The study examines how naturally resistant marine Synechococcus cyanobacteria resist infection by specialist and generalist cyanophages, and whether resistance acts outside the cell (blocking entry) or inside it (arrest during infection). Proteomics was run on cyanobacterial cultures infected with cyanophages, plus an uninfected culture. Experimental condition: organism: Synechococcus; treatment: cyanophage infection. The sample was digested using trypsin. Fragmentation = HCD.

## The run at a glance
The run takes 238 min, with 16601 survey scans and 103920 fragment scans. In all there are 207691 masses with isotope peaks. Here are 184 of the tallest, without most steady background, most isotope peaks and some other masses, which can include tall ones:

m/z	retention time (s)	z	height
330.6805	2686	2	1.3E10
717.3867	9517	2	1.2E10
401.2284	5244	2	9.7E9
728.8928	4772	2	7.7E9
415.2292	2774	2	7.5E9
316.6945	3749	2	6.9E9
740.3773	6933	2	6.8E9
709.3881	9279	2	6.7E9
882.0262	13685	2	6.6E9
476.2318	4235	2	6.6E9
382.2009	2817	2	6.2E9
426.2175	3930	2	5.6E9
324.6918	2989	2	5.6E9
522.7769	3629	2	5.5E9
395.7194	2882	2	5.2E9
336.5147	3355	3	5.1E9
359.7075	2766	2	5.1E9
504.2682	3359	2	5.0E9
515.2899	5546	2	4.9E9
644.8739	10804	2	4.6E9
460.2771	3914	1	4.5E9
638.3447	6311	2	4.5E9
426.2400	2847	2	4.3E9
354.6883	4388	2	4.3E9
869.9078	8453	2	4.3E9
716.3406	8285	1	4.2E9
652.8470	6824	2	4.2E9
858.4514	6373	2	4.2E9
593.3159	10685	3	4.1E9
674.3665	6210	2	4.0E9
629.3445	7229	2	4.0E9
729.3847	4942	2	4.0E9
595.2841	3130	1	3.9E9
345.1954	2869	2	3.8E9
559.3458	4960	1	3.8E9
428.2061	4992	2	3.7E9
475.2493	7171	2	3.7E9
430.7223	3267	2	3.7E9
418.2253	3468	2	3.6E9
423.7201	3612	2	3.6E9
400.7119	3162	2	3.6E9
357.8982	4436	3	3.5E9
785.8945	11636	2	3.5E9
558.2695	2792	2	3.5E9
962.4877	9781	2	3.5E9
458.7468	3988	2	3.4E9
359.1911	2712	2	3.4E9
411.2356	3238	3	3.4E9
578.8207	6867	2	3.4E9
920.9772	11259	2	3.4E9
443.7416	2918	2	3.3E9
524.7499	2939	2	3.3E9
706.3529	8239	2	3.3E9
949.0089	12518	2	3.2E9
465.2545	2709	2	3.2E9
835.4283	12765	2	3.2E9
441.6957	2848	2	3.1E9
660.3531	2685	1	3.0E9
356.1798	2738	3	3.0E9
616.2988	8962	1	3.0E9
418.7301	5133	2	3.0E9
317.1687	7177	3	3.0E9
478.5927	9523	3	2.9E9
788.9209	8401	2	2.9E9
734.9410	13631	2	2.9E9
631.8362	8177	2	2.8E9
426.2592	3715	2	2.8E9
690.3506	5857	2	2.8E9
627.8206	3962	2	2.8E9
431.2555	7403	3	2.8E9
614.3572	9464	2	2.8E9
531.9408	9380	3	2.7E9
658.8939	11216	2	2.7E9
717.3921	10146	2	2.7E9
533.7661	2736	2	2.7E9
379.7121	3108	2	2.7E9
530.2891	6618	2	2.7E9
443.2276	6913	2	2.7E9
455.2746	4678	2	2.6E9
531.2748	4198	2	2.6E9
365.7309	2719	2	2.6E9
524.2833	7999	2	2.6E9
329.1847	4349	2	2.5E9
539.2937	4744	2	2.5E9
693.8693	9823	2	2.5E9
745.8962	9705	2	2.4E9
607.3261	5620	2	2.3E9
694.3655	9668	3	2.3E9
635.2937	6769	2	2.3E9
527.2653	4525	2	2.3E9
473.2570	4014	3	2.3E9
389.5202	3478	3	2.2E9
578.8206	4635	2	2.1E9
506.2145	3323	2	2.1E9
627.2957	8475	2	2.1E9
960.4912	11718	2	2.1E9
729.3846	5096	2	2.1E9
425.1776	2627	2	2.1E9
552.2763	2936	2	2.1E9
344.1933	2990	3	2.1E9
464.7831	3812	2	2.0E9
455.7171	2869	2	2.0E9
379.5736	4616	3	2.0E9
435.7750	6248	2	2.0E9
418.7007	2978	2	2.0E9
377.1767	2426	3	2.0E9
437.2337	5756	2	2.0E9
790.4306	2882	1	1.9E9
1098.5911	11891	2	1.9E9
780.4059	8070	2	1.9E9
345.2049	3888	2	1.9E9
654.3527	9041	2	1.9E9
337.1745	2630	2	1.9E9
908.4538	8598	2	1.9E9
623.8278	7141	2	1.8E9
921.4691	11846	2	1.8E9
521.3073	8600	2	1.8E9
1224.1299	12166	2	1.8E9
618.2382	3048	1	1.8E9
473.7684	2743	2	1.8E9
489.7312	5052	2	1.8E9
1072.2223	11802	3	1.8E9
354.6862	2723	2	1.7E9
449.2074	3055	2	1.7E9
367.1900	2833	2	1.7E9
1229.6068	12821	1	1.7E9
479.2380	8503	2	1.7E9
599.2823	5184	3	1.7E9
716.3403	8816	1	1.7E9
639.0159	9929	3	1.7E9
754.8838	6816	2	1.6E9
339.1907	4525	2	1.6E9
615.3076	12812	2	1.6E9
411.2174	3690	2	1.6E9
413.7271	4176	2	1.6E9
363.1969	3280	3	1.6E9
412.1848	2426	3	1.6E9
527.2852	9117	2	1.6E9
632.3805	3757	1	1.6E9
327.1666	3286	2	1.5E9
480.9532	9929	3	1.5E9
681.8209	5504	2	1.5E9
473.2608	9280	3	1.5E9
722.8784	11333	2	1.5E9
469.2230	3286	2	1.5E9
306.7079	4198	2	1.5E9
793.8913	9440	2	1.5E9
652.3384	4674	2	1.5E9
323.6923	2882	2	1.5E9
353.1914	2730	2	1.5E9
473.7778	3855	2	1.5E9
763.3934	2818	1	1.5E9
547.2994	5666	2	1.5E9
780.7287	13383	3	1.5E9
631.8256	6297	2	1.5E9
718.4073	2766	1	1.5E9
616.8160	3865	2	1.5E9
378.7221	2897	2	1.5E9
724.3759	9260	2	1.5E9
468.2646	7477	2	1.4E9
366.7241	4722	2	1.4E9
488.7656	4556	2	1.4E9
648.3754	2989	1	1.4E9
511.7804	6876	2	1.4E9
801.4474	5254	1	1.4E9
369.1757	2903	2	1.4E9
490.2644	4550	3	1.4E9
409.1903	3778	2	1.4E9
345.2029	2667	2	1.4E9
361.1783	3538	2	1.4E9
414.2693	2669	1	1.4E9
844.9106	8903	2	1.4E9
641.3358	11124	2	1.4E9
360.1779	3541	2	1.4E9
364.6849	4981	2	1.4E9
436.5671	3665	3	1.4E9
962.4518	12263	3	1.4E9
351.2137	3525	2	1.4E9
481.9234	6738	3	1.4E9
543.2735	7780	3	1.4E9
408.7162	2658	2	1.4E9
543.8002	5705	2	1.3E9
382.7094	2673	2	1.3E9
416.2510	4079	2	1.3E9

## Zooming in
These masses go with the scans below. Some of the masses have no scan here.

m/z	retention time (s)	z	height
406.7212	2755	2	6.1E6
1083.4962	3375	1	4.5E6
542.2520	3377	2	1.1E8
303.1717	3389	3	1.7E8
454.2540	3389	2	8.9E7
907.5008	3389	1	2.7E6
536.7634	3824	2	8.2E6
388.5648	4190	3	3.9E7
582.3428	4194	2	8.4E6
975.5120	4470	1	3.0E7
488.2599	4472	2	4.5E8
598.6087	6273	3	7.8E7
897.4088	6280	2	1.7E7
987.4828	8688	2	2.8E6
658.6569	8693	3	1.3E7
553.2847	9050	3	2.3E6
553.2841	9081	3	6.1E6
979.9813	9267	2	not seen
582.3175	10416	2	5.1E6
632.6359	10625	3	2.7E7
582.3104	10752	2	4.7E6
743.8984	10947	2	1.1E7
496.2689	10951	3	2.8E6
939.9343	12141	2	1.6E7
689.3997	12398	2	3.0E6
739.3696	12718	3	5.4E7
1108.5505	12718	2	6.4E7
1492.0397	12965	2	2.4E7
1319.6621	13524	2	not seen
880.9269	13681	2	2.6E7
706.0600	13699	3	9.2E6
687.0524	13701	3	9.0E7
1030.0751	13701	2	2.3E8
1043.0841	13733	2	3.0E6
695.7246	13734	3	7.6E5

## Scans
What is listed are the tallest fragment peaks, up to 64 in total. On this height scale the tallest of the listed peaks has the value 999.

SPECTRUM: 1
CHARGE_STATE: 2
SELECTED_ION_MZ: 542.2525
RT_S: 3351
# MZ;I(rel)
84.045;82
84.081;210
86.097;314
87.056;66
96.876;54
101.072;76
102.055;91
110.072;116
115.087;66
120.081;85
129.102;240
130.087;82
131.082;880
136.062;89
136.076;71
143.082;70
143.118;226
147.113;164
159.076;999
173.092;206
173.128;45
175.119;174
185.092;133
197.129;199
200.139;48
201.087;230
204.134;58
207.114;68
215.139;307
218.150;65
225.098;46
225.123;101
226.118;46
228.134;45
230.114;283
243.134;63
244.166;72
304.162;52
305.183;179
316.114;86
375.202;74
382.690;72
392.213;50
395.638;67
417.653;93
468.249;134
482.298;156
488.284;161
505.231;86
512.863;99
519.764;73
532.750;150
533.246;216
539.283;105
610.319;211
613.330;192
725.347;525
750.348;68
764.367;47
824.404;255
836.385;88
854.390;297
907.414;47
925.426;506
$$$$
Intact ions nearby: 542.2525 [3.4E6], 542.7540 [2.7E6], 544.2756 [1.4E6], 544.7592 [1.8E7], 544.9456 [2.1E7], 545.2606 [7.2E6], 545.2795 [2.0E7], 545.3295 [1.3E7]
Identified fragments:
147.11	y1
218.15	y2
305.18	y3
468.25	y4
539.28	y5
610.32	y6
725.35	y7
854.39	y8
925.43	y9
159.08	b2
230.11	b3
129.10	y1-H2O
130.09	y1-NH3
200.14	y2-H2O
836.39	y8-H2O
907.41	y9-H2O
131.08	a2
533.25	p-H2O++
115.09	int. AA-CO
143.08	int. AA
173.09	int. AE-CO
201.09	int. AE
316.11	int. AED
84.05	E-H2O immonium
84.08	K-NH3 immonium
102.06	E immonium
136.08	Y immonium
Proposed peptide: SAAEDAAYSAK
Conf.: 0.99
Close rivals: none found

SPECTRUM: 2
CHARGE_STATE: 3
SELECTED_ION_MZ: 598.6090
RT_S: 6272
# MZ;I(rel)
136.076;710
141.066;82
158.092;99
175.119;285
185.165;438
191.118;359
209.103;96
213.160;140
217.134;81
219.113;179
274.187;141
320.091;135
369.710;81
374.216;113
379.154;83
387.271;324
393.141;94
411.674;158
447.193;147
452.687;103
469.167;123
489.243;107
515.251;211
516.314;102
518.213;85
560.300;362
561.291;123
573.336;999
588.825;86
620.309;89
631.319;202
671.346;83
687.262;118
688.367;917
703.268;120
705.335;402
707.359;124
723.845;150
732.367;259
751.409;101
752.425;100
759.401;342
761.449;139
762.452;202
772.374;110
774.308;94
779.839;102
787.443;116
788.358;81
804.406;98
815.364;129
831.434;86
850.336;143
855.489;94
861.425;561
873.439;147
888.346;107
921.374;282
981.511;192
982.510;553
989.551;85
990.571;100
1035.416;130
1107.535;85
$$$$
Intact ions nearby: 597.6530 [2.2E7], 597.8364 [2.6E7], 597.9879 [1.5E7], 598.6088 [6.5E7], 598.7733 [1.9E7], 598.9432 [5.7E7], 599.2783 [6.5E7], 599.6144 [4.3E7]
Identified fragments:
175.12	y1
274.19	y2
387.27	y3
516.31	y4
573.34	y5
688.37	y6
759.40	y7
873.44	y8
1107.54	y10
788.36	y14++
219.11	b2
850.34	b7
921.37	b8
1035.42	b9
518.21	b9++
158.09	y1-NH3
779.84	y14-NH3++
815.36	y15-NH3++
191.12	a2
185.17	int. LV-CO
213.16	int. LV
469.17	int. DSHE
136.08	Y immonium
Proposed peptide: FADSHEYANADGELVR
Conf.: 0.99
Close rivals: none found

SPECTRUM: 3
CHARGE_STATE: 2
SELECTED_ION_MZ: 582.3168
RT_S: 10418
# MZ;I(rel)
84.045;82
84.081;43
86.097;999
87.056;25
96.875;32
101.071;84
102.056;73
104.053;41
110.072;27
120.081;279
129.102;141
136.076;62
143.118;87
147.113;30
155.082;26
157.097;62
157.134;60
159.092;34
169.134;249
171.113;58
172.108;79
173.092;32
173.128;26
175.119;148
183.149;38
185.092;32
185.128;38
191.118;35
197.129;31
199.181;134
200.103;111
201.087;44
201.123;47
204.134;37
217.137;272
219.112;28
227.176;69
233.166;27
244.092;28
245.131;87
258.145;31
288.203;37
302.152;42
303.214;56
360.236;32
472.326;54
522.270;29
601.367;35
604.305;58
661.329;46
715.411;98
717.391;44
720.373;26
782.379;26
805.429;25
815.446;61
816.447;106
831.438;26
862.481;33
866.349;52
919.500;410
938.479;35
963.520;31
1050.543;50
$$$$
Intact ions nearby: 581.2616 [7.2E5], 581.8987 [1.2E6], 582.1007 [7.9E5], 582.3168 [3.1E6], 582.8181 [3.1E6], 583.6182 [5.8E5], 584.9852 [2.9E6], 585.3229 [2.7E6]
Identified fragments:
175.12	y1
288.20	y2
472.33	y4
601.37	y5
715.41	y6
862.48	y7
919.50	y8
1050.54	y9
245.13	b2
302.15	b3
217.14	a2
157.13	int. AL-CO
173.09	int. EA-CO
185.13	int. AL
199.18	int. LL-CO
201.09	int. EA
227.18	int. LL
244.09	int. NE
84.05	E-H2O immonium
86.10	L/I immonium
87.06	N immonium
102.06	E immonium
104.05	M immonium
120.08	F immonium
Proposed peptide: LMGFNEALLR
Conf.: 0.99
Close rivals: none found

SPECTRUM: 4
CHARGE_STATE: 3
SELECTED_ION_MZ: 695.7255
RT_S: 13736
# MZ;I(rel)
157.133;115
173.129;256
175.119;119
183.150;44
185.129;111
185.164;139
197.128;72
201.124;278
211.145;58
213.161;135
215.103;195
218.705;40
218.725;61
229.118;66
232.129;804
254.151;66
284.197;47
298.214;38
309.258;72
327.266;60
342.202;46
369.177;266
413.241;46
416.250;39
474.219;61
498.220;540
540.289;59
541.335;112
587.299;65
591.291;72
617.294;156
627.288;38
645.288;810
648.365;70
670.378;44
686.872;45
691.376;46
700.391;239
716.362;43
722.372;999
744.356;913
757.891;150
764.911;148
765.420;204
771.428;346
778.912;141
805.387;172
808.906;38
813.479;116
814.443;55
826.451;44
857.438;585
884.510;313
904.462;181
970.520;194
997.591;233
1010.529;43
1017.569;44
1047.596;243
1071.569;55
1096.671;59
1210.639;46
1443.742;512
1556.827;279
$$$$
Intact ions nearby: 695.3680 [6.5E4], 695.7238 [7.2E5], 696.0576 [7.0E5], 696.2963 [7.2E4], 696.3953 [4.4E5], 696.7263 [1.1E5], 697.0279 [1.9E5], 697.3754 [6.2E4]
Identified fragments:
232.13	y2
416.25	y4
197.13	b2
254.15	b3
369.18	b4
498.22	b5
645.29	b6
744.36	b7
857.44	b8
970.52	b9
1071.57	b10
1443.74	b13
722.37	b13++
1556.83	b14
778.91	b14++
215.10	y2-NH3
826.45	b15-H2O++
617.29	a6
716.36	a7
157.13	int. LA-CO
185.13	int. LA
185.16	int. VL-CO
201.12	int. DI-CO
213.16	int. VL
229.12	int. DI
284.20	int. AIV
298.21	int. ILA
342.20	int. DIL
413.24	int. DILA
474.22	int. TEKD
Proposed peptide: [Delta:H(2)C(2)]-LGGDEFVLLTEKDILAIVN
Conf.: 0.90
Close rivals: none found

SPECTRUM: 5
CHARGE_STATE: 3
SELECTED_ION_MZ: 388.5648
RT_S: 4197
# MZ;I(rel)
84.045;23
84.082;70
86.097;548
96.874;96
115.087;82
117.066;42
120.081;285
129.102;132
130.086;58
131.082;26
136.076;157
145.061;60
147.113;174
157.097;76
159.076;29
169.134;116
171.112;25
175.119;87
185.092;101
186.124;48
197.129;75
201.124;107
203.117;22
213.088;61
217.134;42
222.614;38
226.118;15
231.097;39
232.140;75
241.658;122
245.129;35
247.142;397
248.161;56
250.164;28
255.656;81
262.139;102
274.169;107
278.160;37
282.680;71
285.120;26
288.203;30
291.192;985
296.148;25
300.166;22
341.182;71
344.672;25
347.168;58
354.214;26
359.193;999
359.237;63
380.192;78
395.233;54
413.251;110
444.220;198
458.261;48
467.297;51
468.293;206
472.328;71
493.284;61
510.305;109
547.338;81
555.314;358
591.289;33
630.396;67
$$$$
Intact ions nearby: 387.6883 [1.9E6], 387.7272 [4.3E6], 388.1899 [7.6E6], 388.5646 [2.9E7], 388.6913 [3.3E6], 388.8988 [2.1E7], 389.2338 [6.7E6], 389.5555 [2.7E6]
Identified fragments:
147.11	y1
262.14	y2
359.19	y3
458.26	y4
555.31	y5
278.16	y5++
171.11	b2
413.25	b4
510.31	b5
255.66	b5++
129.10	y1-H2O
130.09	y1-NH3
341.18	y3-H2O
247.14	b5-NH3++
169.13	int. PV-CO
185.09	int. PD-CO
186.12	int. GK
197.13	int. PV
213.09	int. PD
300.17	int. GKN
84.08	K-NH3 immonium
86.10	L/I immonium
Proposed peptide: IGKNPVPVPDK
Conf.: 0.99
Close rivals: none found

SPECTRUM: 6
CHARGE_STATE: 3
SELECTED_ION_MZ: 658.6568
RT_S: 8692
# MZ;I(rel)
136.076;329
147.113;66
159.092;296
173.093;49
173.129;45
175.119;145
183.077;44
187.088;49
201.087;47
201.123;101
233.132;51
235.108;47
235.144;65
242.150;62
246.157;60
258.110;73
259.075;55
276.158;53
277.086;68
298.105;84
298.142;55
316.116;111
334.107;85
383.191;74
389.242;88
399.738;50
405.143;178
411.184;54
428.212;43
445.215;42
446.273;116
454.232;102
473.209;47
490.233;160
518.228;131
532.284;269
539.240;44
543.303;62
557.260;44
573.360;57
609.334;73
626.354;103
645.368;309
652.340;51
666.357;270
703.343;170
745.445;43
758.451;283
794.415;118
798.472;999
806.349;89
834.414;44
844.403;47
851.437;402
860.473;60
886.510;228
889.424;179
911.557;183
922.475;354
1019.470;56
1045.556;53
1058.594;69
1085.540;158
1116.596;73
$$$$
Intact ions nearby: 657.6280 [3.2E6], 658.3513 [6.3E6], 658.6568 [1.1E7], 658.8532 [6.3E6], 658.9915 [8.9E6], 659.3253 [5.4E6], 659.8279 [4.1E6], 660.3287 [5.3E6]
Identified fragments:
175.12	y1
246.16	y2
446.27	y4
609.33	y5
666.36	y6
794.42	y7
851.44	y8
922.48	y9
1085.54	y10
703.34	b6
889.42	b7
445.22	b7++
834.41	y8-NH3
428.21	int. DLQA
136.08	Y immonium
159.09	W immonium
Proposed peptide: M[Oxidation]KDLQAWYAGQGYSLAR
Conf.: 0.99
Close rivals: none found
Probable co-eluting peptide: AGEM[Oxidation]LPQALLEK, charge 2, m/z 658.35; its peaks: y1 147.11, b3 258.11, y2 276.16, y3 389.24, b4 405.14, b5 518.23, y5 573.36, y7 798.47, y8 911.56, y9 1058.59

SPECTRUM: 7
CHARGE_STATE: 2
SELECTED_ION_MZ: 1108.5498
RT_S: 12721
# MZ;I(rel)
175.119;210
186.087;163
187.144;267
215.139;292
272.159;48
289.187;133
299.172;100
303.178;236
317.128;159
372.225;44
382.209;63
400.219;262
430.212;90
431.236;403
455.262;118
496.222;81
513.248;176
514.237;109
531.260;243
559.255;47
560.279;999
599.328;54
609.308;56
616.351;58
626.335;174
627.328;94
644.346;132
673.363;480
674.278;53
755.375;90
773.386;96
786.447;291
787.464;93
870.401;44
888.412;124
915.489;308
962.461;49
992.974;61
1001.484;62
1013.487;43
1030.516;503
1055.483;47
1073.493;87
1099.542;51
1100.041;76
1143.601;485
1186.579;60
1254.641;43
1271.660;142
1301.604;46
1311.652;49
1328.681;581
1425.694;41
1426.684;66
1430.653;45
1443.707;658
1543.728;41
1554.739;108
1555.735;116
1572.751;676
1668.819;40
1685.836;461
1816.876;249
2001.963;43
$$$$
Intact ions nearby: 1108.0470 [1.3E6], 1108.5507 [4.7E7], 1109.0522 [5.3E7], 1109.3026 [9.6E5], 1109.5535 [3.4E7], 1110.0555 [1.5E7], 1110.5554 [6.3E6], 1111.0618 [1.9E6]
Identified fragments:
175.12	y1
303.18	y2
431.24	y3
560.28	y4
673.36	y5
786.45	y6
915.49	y7
1030.52	y8
1143.60	y9
1271.66	y10
1328.68	y11
1443.71	y12
1572.75	y13
1685.84	y14
1816.88	y15
2001.96	y17
1001.48	y17++
215.14	b2
272.16	b3
400.22	b4
531.26	b5
644.35	b6
773.39	b7
888.41	b8
1073.49	b10
1186.58	b11
1301.60	b12
1430.65	b13
1543.73	b14
1013.49	y8-NH3
1254.64	y10-NH3
1311.65	y11-NH3
1425.69	y12-H2O
1426.68	y12-NH3
1554.74	y13-H2O
1555.74	y13-NH3
1668.82	y14-NH3
992.97	y17-NH3++
382.21	b4-H2O
513.25	b5-H2O
514.24	b5-NH3
626.34	b6-H2O
755.38	b7-H2O
870.40	b8-H2O
1055.48	b10-H2O
187.14	a2
372.23	a4
616.35	a6
1099.54	p-H2O++
1100.04	p-NH3++
186.09	int. GQ
299.17	int. LGQ
317.13	int. GQM
430.21	int. LGQM
Proposed peptide: TLGQMLEDGQLDELIEQQR
Conf.: 0.99
Close rivals: none found

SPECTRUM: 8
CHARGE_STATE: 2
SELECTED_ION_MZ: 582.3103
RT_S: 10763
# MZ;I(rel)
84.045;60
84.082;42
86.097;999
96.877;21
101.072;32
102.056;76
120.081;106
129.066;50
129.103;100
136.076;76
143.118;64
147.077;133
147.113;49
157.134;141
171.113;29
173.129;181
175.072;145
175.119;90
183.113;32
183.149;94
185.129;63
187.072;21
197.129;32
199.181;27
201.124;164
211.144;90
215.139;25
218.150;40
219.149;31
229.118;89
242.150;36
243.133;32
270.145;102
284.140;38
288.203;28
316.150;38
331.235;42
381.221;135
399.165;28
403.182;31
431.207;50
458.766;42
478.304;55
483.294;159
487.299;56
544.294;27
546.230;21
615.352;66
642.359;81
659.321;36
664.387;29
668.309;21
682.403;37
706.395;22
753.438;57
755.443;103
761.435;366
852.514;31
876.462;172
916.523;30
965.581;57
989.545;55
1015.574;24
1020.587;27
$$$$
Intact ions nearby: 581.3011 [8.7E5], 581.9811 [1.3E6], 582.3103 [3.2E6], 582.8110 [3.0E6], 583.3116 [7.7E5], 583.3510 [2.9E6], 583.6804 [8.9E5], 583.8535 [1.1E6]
Identified fragments:
147.11	y1
218.15	y2
331.24	y3
478.30	y4
664.39	y5
761.44	y6
381.22	y6++
876.46	y7
989.55	y8
175.07	b2
403.18	b4
129.10	y1-H2O
201.12	y2-NH3
270.15	b3-H2O
668.31	b6-H2O
147.08	a2
157.13	int. LA-CO
185.13	int. LA
229.12	int. ID
284.14	int. PW
316.15	int. SID
399.17	int. DPW
431.21	int. PWF
544.29	int. PWFL
84.08	K-NH3 immonium
86.10	L/I immonium
120.08	F immonium
Proposed peptide: SSIDPWFLAK
Conf.: 0.99
Close rivals: none found

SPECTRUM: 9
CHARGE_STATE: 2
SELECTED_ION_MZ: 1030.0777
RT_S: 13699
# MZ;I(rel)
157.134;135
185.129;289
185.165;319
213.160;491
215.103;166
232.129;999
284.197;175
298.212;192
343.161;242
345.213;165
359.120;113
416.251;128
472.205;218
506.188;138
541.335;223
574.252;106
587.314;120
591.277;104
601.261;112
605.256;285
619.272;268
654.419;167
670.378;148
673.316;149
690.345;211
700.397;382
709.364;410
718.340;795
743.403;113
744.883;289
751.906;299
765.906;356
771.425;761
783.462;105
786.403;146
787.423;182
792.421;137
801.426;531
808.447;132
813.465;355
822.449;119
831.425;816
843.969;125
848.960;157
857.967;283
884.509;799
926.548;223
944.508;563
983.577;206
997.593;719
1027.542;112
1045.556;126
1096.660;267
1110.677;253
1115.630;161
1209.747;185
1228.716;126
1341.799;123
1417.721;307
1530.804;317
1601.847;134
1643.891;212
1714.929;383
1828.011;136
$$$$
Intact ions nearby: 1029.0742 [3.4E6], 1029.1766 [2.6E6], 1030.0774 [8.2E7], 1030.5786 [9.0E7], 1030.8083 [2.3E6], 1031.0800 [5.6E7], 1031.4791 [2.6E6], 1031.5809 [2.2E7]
Compared with scan 4, this peptide measures about 26.01 Da lighter. The peaks in common include scan 4's y2 and y4. Moved by the same mass: that scan's b4 to 343.16, b5 to 472.21, b6 to 619.27, b7 to 718.34, b8 to 831.43.
Identified fragments:
232.13	y2
345.21	y3
416.25	y4
1115.63	y10
1228.72	y11
1341.80	y12
343.16	b4
472.21	b5
619.27	b6
718.34	b7
831.43	b8
944.51	b9
1045.56	b10
1417.72	b13
709.36	b13++
1530.80	b14
765.91	b14++
1643.89	b15
822.45	b15++
1714.93	b16
857.97	b16++
1828.01	b17
215.10	y2-NH3
601.26	b6-H2O
1027.54	b10-H2O
848.96	b16-H2O++
591.28	a6
690.35	a7
157.13	int. LA-CO
185.13	int. LA
185.17	int. VL-CO
213.16	int. VL
284.20	int. AIV
298.21	int. ILA
359.12	int. GGDE
Proposed peptide: LGGDEFVLLTEKDILAIVN
Conf.: 0.90
Close rivals: none found

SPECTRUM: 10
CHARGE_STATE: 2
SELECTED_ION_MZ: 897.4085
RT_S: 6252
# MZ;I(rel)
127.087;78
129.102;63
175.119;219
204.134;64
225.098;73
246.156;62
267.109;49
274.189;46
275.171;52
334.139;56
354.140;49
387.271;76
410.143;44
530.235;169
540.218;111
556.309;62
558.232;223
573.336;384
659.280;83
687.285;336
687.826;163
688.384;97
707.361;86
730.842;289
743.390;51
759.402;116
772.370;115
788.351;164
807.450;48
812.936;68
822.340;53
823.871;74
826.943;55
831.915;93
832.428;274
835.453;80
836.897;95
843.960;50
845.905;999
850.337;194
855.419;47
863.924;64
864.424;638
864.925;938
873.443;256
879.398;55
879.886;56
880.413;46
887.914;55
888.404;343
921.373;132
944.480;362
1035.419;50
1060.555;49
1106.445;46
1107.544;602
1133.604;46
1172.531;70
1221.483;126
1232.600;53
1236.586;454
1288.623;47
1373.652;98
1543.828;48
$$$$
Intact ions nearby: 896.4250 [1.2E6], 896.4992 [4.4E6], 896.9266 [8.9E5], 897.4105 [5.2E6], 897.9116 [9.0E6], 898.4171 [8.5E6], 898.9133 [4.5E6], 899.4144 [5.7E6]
Same neutral mass as scan 2, in a different charge state and at about the same time. Recurring here: scan 2's y1, y2, y3, y5, y7, y8, y10 and y14++.
Identified fragments:
175.12	y1
274.19	y2
387.27	y3
573.34	y5
759.40	y7
873.44	y8
944.48	y9
1107.54	y10
1236.59	y11
1373.65	y12
730.84	y13++
788.35	y14++
823.87	y15++
334.14	b3
558.23	b5
850.34	b7
921.37	b8
1035.42	b9
1106.45	b10
1221.48	b11
556.31	y5-NH3
540.22	b5-H2O
530.24	a5
822.34	a7
888.40	p-H2O++
225.10	int. SH
267.11	int. HE
354.14	int. SHE
Proposed peptide: FADSHEYANADGELVR
Conf.: 0.99
Close rivals: none found

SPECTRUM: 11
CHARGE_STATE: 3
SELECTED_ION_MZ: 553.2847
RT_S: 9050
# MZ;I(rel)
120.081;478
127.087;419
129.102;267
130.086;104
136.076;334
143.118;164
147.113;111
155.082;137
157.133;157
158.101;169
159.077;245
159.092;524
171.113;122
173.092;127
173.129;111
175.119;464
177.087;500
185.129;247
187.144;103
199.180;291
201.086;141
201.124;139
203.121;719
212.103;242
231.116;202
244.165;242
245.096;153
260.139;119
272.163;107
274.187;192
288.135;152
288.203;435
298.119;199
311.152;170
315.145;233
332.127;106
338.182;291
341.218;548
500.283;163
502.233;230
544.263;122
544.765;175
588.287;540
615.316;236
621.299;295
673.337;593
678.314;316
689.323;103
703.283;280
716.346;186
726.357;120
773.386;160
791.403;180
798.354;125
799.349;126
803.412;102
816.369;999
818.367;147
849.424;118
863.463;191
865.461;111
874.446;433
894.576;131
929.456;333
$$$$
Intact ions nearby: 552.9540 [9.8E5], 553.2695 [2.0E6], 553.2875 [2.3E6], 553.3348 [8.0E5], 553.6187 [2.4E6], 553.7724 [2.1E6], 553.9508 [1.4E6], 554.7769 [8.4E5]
Identified fragments:
175.12	y1
338.18	y2
621.30	y5
311.15	y5++
678.31	y6
791.40	y7
773.39	y7-H2O
874.45	y8-H2O
849.42	b8-H2O
272.16	int. TLG
120.08	F immonium
136.08	Y immonium
Proposed peptide: SPHPFSITLGPADYR
Conf.: 0.90
Close rivals: none found

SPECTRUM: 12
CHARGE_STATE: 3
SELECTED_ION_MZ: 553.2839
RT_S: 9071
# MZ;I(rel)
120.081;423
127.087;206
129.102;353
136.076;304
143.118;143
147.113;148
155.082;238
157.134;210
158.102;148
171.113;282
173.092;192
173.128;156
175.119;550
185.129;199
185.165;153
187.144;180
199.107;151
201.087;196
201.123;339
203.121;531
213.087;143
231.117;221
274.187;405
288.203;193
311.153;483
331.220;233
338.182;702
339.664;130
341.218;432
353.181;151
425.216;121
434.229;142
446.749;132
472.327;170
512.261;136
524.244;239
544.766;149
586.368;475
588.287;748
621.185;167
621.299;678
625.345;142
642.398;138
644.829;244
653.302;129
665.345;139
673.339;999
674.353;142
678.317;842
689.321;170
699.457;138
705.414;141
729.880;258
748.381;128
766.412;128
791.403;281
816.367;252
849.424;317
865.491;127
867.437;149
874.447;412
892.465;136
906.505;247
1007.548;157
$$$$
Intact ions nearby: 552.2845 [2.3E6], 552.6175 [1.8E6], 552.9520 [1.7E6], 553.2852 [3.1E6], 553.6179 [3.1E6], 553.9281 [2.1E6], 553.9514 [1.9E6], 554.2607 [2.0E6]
The same precursor as scan 11 and at about the same time. The peaks in common include scan 11's y1, y2, y5, y5++, y6 and y7.
Identified fragments:
175.12	y1
338.18	y2
524.24	y4
621.30	y5
311.15	y5++
678.32	y6
339.66	y6++
791.40	y7
653.30	b6
867.44	b8
874.45	y8-H2O
748.38	b7-H2O
849.42	b8-H2O
425.22	b8-H2O++
120.08	F immonium
136.08	Y immonium
Proposed peptide: SPHPFSITLGPADYR
Conf.: 0.99
Close rivals: none found

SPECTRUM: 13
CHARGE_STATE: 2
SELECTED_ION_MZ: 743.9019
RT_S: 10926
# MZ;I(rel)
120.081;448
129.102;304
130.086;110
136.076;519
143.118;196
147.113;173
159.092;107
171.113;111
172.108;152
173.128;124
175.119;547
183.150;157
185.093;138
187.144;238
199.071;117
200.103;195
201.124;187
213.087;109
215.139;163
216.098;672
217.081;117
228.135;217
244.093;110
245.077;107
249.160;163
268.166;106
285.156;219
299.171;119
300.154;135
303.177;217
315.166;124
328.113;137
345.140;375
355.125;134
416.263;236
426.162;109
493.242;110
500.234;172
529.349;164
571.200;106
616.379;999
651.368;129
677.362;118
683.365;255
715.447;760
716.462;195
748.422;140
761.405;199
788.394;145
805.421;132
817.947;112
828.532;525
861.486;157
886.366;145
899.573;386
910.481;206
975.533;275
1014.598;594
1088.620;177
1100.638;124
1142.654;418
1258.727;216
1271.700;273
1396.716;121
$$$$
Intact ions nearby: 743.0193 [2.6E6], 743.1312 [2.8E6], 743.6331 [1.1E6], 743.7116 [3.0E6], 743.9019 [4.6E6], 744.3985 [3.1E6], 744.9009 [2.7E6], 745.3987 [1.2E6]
Identified fragments:
175.12	y1
303.18	y2
416.26	y3
529.35	y4
616.38	y5
715.45	y6
828.53	y7
899.57	y8
1014.60	y9
1142.65	y10
1271.70	y11
216.10	b2
345.14	b3
199.07	b2-NH3
328.11	b3-NH3
571.20	b5-NH3
173.13	int. SL-CO
201.12	int. SL
244.09	int. NE
300.15	int. DAL
Proposed peptide: TNEQDALVSLLQR
Conf.: 0.90
Close rivals: none found

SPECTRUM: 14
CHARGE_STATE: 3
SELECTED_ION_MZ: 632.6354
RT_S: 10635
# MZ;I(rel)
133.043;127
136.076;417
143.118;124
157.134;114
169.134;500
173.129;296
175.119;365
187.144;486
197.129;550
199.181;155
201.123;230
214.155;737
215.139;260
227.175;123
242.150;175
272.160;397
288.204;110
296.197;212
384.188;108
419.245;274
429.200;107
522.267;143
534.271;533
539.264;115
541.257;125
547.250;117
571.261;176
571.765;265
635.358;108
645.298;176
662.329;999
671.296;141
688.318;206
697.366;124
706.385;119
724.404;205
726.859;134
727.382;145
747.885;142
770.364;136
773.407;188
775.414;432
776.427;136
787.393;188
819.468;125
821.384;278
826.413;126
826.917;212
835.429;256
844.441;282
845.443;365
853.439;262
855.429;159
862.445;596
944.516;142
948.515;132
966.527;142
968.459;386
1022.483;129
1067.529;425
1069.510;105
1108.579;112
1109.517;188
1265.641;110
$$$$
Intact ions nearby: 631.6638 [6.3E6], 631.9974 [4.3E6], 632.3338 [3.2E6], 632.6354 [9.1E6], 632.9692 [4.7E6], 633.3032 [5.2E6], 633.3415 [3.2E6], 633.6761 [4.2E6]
Identified fragments:
175.12	y1
288.20	y2
419.25	y3
534.27	y4
662.33	y5
775.41	y6
862.45	y7
1022.48	y8
1109.52	y9
541.26	b4
688.32	b5
787.39	b6
645.30	y5-NH3
844.44	y7-H2O
671.30	b5-NH3
770.36	b6-NH3
429.20	b7-NH3++
133.04	C(cam) immonium
Proposed peptide: QQHFFVSC[Carbamidomethyl]SLQDMLR
Conf.: 0.99
Close rivals: none found
Probable co-eluting peptide: TLGLPTNAYIEALTYTR, charge 3, m/z 633.01; its peaks: b2 215.14, b3 272.16, y6 724.40, y7 853.44, y8 966.53

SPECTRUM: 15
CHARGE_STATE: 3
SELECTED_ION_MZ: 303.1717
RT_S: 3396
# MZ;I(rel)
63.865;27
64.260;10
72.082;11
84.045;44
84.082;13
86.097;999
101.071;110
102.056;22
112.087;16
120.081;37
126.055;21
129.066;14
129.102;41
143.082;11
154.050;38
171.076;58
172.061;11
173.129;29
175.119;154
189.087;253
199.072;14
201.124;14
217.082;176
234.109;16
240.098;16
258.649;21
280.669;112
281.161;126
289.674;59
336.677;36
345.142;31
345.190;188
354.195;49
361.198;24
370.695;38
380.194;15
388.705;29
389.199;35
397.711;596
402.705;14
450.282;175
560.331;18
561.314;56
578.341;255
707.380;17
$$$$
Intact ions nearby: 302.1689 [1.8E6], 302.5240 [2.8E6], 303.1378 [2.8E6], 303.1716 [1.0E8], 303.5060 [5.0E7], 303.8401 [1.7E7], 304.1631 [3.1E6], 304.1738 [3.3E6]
Identified fragments:
175.12	y1
450.28	y3
578.34	y4
289.67	y4++
707.38	y5
354.20	y5++
397.71	y6++
201.12	b2
560.33	y4-H2O
561.31	y4-NH3
281.16	y4-NH3++
345.19	y5-H2O++
388.71	y6-H2O++
389.20	y6-NH3++
173.13	a2
189.09	int. SE-CO
199.07	int. SE-H2O
217.08	int. SE
345.14	int. SEQ
84.05	E-H2O immonium
84.08	K-NH3 immonium
86.10	L/I immonium
101.07	Q immonium
102.06	E immonium
112.09	R-NH3 immonium
120.08	F immonium
Proposed peptide: LSEQFKR
Conf.: 0.99
Close rivals: none found

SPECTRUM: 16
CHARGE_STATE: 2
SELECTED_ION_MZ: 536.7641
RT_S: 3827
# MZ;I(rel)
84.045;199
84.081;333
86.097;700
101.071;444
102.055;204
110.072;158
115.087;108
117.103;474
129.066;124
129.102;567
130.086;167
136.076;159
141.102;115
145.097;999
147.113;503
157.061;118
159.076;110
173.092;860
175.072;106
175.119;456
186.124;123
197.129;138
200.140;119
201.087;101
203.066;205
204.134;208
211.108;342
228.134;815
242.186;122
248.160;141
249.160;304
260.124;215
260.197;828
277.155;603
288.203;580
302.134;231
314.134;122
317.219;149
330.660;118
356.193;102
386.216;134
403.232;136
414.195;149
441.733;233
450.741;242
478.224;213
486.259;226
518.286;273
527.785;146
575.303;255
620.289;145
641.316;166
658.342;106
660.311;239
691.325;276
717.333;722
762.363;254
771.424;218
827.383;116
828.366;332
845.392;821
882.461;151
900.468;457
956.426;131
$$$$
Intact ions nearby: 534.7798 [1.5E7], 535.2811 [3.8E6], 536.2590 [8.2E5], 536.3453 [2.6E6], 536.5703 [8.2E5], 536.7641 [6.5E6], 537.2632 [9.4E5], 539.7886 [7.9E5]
Identified fragments:
175.12	y1
288.20	y2
403.23	y3
660.31	y5
330.66	y5++
717.33	y6
845.39	y7
228.13	b2
356.19	b3
827.38	y7-H2O
828.37	y7-NH3
414.20	y7-H2O++
956.43	y8-NH3
478.22	y8-H2O++
211.11	b2-NH3
200.14	a2
84.05	Q-NH3 immonium
86.10	L/I immonium
101.07	Q immonium
Proposed peptide: VQQGPC[Carbamidomethyl]DLR
Conf.: 0.99
Close rivals: none found

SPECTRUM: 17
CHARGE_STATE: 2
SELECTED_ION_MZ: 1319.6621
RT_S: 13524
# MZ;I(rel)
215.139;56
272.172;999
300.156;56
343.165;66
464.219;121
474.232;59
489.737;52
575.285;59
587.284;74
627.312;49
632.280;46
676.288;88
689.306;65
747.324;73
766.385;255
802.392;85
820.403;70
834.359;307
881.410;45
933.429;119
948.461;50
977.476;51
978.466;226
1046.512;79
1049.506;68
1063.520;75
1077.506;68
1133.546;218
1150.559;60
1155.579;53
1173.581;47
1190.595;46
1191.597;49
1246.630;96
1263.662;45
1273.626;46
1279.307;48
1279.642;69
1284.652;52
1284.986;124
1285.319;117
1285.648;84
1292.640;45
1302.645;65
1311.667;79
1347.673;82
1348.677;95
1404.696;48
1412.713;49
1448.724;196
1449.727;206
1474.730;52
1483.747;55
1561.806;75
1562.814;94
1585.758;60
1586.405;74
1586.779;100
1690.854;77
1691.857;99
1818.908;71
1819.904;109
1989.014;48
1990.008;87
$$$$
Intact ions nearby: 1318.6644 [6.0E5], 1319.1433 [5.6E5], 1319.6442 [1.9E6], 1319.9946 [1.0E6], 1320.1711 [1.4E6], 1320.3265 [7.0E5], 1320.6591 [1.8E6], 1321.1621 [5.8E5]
Identified fragments:
272.17	y2
474.23	y4
676.29	y6
747.32	y7
834.36	y8
933.43	y9
1046.51	y10
1133.55	y11
1246.63	y12
1347.67	y13
1448.72	y14
1561.81	y15
1690.85	y16
1818.91	y17
1989.01	y19
215.14	b2
820.40	b8
948.46	b9
1077.51	b10
1190.60	b11
689.31	b7-H2O
802.39	b8-H2O
1273.63	b12-H2O
1049.51	a10
1191.60	b11 M+1
1348.68	y13 M+1
1449.73	y14 M+1
1562.81	y15 M+1
1691.86	y16 M+1
1819.90	y17 M+1
1990.01	y19 M+1
Proposed peptide: TLFC[Carbamidomethyl]GAGLQEITTLSLVSASDSDPR
Conf.: 0.99
Close rivals: none found

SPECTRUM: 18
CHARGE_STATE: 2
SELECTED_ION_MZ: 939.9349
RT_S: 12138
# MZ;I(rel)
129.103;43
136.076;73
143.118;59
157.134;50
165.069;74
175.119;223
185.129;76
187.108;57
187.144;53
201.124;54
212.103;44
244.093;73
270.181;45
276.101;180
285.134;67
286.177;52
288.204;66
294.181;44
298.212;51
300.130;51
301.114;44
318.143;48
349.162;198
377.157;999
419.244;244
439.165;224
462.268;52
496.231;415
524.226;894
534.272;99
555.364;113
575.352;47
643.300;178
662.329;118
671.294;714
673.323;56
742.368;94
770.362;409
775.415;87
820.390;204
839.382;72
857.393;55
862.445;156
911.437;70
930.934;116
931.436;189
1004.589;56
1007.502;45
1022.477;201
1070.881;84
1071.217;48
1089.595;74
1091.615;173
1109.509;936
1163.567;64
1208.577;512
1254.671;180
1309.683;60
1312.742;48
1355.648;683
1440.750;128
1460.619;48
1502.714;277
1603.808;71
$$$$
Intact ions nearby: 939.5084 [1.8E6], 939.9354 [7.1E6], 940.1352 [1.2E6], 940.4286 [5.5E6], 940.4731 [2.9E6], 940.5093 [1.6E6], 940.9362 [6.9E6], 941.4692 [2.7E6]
Relative to scan 14, this peptide measures about 17.03 Da lighter. Recurring here: scan 14's y2, y3, y4, y5, y6, y7, y8 and y9. Shifted by that mass: that scan's b4 to 524.23, b5 to 671.29, b6 to 770.36.
Identified fragments:
175.12	y1
288.20	y2
419.24	y3
534.27	y4
662.33	y5
775.42	y6
862.45	y7
1022.48	y8
1109.51	y9
1208.58	y10
1355.65	y11
1502.71	y12
820.39	y13++
377.16	b3
524.23	b4
671.29	b5
770.36	b6
857.39	b7
1460.62	b12
839.38	b7-H2O
212.10	a2
349.16	a3
496.23	a4
643.30	a5
742.37	a6
930.93	p-H2O++
187.11	int. VS
201.12	int. SL
244.09	int. QD
285.13	int. HF
931.44	p-H2O++ M+1
Proposed peptide: [Gln->pyro-Glu]-QQHFFVSC[Carbamidomethyl]SLQDMLR
Conf.: 0.99
Close rivals: none found

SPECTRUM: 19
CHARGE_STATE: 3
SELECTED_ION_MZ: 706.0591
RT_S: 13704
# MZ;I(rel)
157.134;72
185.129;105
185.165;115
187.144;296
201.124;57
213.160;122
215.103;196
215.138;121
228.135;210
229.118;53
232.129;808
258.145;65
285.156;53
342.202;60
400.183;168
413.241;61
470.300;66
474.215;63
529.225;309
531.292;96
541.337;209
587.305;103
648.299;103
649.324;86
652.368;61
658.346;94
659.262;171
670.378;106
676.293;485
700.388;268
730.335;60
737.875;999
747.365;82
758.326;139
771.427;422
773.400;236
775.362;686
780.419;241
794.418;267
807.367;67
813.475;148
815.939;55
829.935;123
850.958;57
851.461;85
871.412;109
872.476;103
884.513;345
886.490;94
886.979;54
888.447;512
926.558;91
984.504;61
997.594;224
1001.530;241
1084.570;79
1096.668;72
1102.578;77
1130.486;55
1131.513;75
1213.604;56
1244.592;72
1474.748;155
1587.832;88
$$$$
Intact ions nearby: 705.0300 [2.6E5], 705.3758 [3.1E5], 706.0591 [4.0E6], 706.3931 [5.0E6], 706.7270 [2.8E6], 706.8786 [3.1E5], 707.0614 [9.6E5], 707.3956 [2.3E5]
Compared with scan 9, the neutral mass is about 57.01 Da heavier. Shared peaks include that scan's y2. Moved by the same mass: that scan's b4 to 400.18, b5 to 529.23, b6 to 676.29, b7 to 775.36, b8 to 888.45.
Identified fragments:
232.13	y2
228.14	b2
285.16	b3
400.18	b4
529.23	b5
676.29	b6
775.36	b7
888.45	b8
1001.53	b9
1102.58	b10
1474.75	b13
737.88	b13++
1587.83	b14
794.42	b14++
850.96	b15++
215.10	y2-NH3
1084.57	b10-H2O
1213.60	b11-H2O
648.30	a6
747.37	a7
157.13	int. LA-CO
185.13	int. LA
185.17	int. VL-CO
187.14	int. LT-CO
201.12	int. DI-CO
213.16	int. VL
215.14	int. LT
229.12	int. DI
258.15	int. EK
342.20	int. DIL
413.24	int. DILA
470.30	int. KDIL
851.46	b15++ M+1
Proposed peptide: [Carbamidomethyl]-LGGDEFVLLTEKDILAIVN
Conf.: 0.55
Close rivals: none found

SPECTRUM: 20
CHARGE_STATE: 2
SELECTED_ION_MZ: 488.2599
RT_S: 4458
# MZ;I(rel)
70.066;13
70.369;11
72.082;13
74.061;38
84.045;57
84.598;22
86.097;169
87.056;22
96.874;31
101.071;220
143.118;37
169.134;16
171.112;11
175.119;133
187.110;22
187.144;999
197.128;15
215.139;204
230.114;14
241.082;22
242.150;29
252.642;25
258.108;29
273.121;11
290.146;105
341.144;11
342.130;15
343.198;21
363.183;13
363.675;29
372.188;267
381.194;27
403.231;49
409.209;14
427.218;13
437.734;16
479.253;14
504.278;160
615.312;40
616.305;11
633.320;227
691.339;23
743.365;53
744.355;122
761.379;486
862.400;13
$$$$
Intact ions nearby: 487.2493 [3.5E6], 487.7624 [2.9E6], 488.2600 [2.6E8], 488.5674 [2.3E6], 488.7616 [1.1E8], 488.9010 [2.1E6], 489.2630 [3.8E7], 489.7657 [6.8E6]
Identified fragments:
175.12	y1
290.15	y2
403.23	y3
504.28	y4
252.64	y4++
633.32	y5
761.38	y6
381.19	y6++
437.73	y7++
215.14	b2
343.20	b3
273.12	y2-NH3
615.31	y5-H2O
743.37	y6-H2O
744.36	y6-NH3
372.19	y6-H2O++
197.13	b2-H2O
74.06	a1
187.14	a2
479.25	p-H2O++
230.11	int. QE-CO
242.15	int. LQ
258.11	int. QE
84.05	E-H2O immonium
86.10	L/I immonium
101.07	Q immonium
Proposed peptide: TLQETIDR
Conf.: 0.99
Close rivals: none found

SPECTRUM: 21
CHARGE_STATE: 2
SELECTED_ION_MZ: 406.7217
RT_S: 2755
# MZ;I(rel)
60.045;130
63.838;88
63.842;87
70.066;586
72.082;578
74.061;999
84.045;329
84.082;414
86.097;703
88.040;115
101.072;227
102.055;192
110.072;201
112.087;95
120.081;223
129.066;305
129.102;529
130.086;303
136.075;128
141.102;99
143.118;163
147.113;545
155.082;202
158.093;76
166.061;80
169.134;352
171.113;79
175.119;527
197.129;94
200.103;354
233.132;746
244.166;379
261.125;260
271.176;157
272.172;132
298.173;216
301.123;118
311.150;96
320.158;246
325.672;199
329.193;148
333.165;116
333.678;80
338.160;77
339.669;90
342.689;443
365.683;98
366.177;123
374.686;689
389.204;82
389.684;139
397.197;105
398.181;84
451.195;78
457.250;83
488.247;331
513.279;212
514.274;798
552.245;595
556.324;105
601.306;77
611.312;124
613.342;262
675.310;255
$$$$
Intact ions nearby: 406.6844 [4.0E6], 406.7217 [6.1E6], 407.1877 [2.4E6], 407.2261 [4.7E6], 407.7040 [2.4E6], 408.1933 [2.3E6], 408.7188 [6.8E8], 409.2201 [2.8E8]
Identified fragments:
175.12	y1
272.17	y2
329.19	y3
457.25	y4
514.27	y5
613.34	y6
342.69	y7++
129.07	b2
200.10	b3
158.09	y1-NH3
101.07	a2
70.07	P immonium
72.08	V immonium
84.05	Q-NH3 immonium
112.09	R-NH3 immonium
Proposed peptide: AGAVGQGPR
Conf.: 0.99
Close rivals: none found

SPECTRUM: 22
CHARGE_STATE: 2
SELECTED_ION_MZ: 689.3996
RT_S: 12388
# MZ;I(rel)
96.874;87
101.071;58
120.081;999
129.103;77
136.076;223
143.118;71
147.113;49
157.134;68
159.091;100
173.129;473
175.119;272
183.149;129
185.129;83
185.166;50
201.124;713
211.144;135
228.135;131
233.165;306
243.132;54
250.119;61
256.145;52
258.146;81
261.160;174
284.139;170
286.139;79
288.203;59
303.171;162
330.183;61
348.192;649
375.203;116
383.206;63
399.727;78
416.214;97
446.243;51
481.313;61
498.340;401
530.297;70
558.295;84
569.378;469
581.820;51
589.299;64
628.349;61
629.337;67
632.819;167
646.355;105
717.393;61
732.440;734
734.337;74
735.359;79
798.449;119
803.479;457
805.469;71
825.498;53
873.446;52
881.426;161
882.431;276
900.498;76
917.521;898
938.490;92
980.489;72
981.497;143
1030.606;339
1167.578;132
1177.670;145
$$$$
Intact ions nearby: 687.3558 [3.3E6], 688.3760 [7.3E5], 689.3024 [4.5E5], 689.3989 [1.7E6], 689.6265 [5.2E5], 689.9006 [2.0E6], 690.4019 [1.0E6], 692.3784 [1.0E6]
Identified fragments:
175.12	y1
288.20	y2
498.34	y4
569.38	y5
732.44	y6
803.48	y7
917.52	y8
1030.61	y9
1177.67	y10
201.12	b2
348.19	b3
646.36	b6
481.31	y4-NH3
900.50	y8-NH3
330.18	b3-H2O
558.30	b5-NH3
628.35	b6-H2O
173.13	a2
183.15	int. PL-CO
211.14	int. PL
228.14	int. LN
233.17	int. LF-CO
261.16	int. LF
375.20	int. FLN
446.24	int. FLNA
120.08	F immonium
136.08	Y immonium
Proposed peptide: SLFLNAYAPLLR
Conf.: 0.99
Close rivals: none found

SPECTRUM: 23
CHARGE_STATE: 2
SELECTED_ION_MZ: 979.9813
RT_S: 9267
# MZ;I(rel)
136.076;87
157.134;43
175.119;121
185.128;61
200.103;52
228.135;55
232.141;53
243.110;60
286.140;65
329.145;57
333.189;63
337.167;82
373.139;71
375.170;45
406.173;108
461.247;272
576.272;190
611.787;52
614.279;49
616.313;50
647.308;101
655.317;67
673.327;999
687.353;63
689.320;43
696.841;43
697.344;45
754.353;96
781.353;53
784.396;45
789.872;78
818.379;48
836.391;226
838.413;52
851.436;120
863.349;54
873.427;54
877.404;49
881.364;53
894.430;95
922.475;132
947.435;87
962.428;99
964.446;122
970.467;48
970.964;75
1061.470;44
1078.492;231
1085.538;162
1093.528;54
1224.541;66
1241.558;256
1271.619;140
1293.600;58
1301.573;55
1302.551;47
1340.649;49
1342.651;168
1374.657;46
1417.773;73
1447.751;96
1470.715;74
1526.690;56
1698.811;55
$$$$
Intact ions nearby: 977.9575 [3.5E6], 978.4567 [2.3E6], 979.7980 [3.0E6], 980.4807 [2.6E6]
Identified fragments:
175.12	y1
851.44	y8
922.48	y9
1085.54	y10
1271.62	y11
1342.65	y12
1470.72	y13
1698.81	y15
375.17	b3
616.31	b5
687.35	b6
873.43	b7
970.96	p-NH3++
243.11	int. GQG
406.17	int. GQGY
136.08	Y immonium
Proposed peptide: MKDLQAWYAGQGYSLAR isolated at M+1
Conf.: 0.99
Close rivals: none found

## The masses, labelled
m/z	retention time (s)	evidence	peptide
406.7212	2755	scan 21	AGAVGQGPR
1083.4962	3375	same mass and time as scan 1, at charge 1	SAAEDAAYSAK
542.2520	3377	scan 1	SAAEDAAYSAK
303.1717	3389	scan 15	LSEQFKR
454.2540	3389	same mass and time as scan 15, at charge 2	LSEQFKR
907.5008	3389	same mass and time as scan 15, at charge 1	LSEQFKR
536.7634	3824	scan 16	VQQGPC[Carbamidomethyl]DLR
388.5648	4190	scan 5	IGKNPVPVPDK
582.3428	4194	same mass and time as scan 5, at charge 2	IGKNPVPVPDK
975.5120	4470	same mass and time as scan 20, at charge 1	TLQETIDR
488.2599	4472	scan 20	TLQETIDR
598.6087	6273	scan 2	FADSHEYANADGELVR
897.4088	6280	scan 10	FADSHEYANADGELVR
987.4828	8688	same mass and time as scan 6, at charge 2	M[Oxidation]KDLQAWYAGQGYSLAR
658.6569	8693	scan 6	M[Oxidation]KDLQAWYAGQGYSLAR
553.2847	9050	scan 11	SPHPFSITLGPADYR
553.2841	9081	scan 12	SPHPFSITLGPADYR
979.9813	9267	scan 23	MKDLQAWYAGQGYSLAR isolated at M+1
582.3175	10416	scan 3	LMGFNEALLR
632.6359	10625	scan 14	QQHFFVSC[Carbamidomethyl]SLQDMLR
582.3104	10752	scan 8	SSIDPWFLAK
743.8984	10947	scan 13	TNEQDALVSLLQR
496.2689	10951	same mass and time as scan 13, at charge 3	TNEQDALVSLLQR
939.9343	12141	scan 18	[Gln->pyro-Glu]-QQHFFVSC[Carbamidomethyl]SLQDMLR
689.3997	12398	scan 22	SLFLNAYAPLLR
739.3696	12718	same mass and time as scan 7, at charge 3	TLGQMLEDGQLDELIEQQR
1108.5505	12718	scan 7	TLGQMLEDGQLDELIEQQR
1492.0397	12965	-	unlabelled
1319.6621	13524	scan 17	TLFC[Carbamidomethyl]GAGLQEITTLSLVSASDSDPR
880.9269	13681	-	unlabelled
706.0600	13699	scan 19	[Carbamidomethyl]-LGGDEFVLLTEKDILAIVN (uncertain)
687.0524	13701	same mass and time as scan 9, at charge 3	LGGDEFVLLTEKDILAIVN
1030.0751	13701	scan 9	LGGDEFVLLTEKDILAIVN
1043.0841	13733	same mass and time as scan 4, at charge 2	[Delta:H(2)C(2)]-LGGDEFVLLTEKDILAIVN
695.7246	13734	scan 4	[Delta:H(2)C(2)]-LGGDEFVLLTEKDILAIVN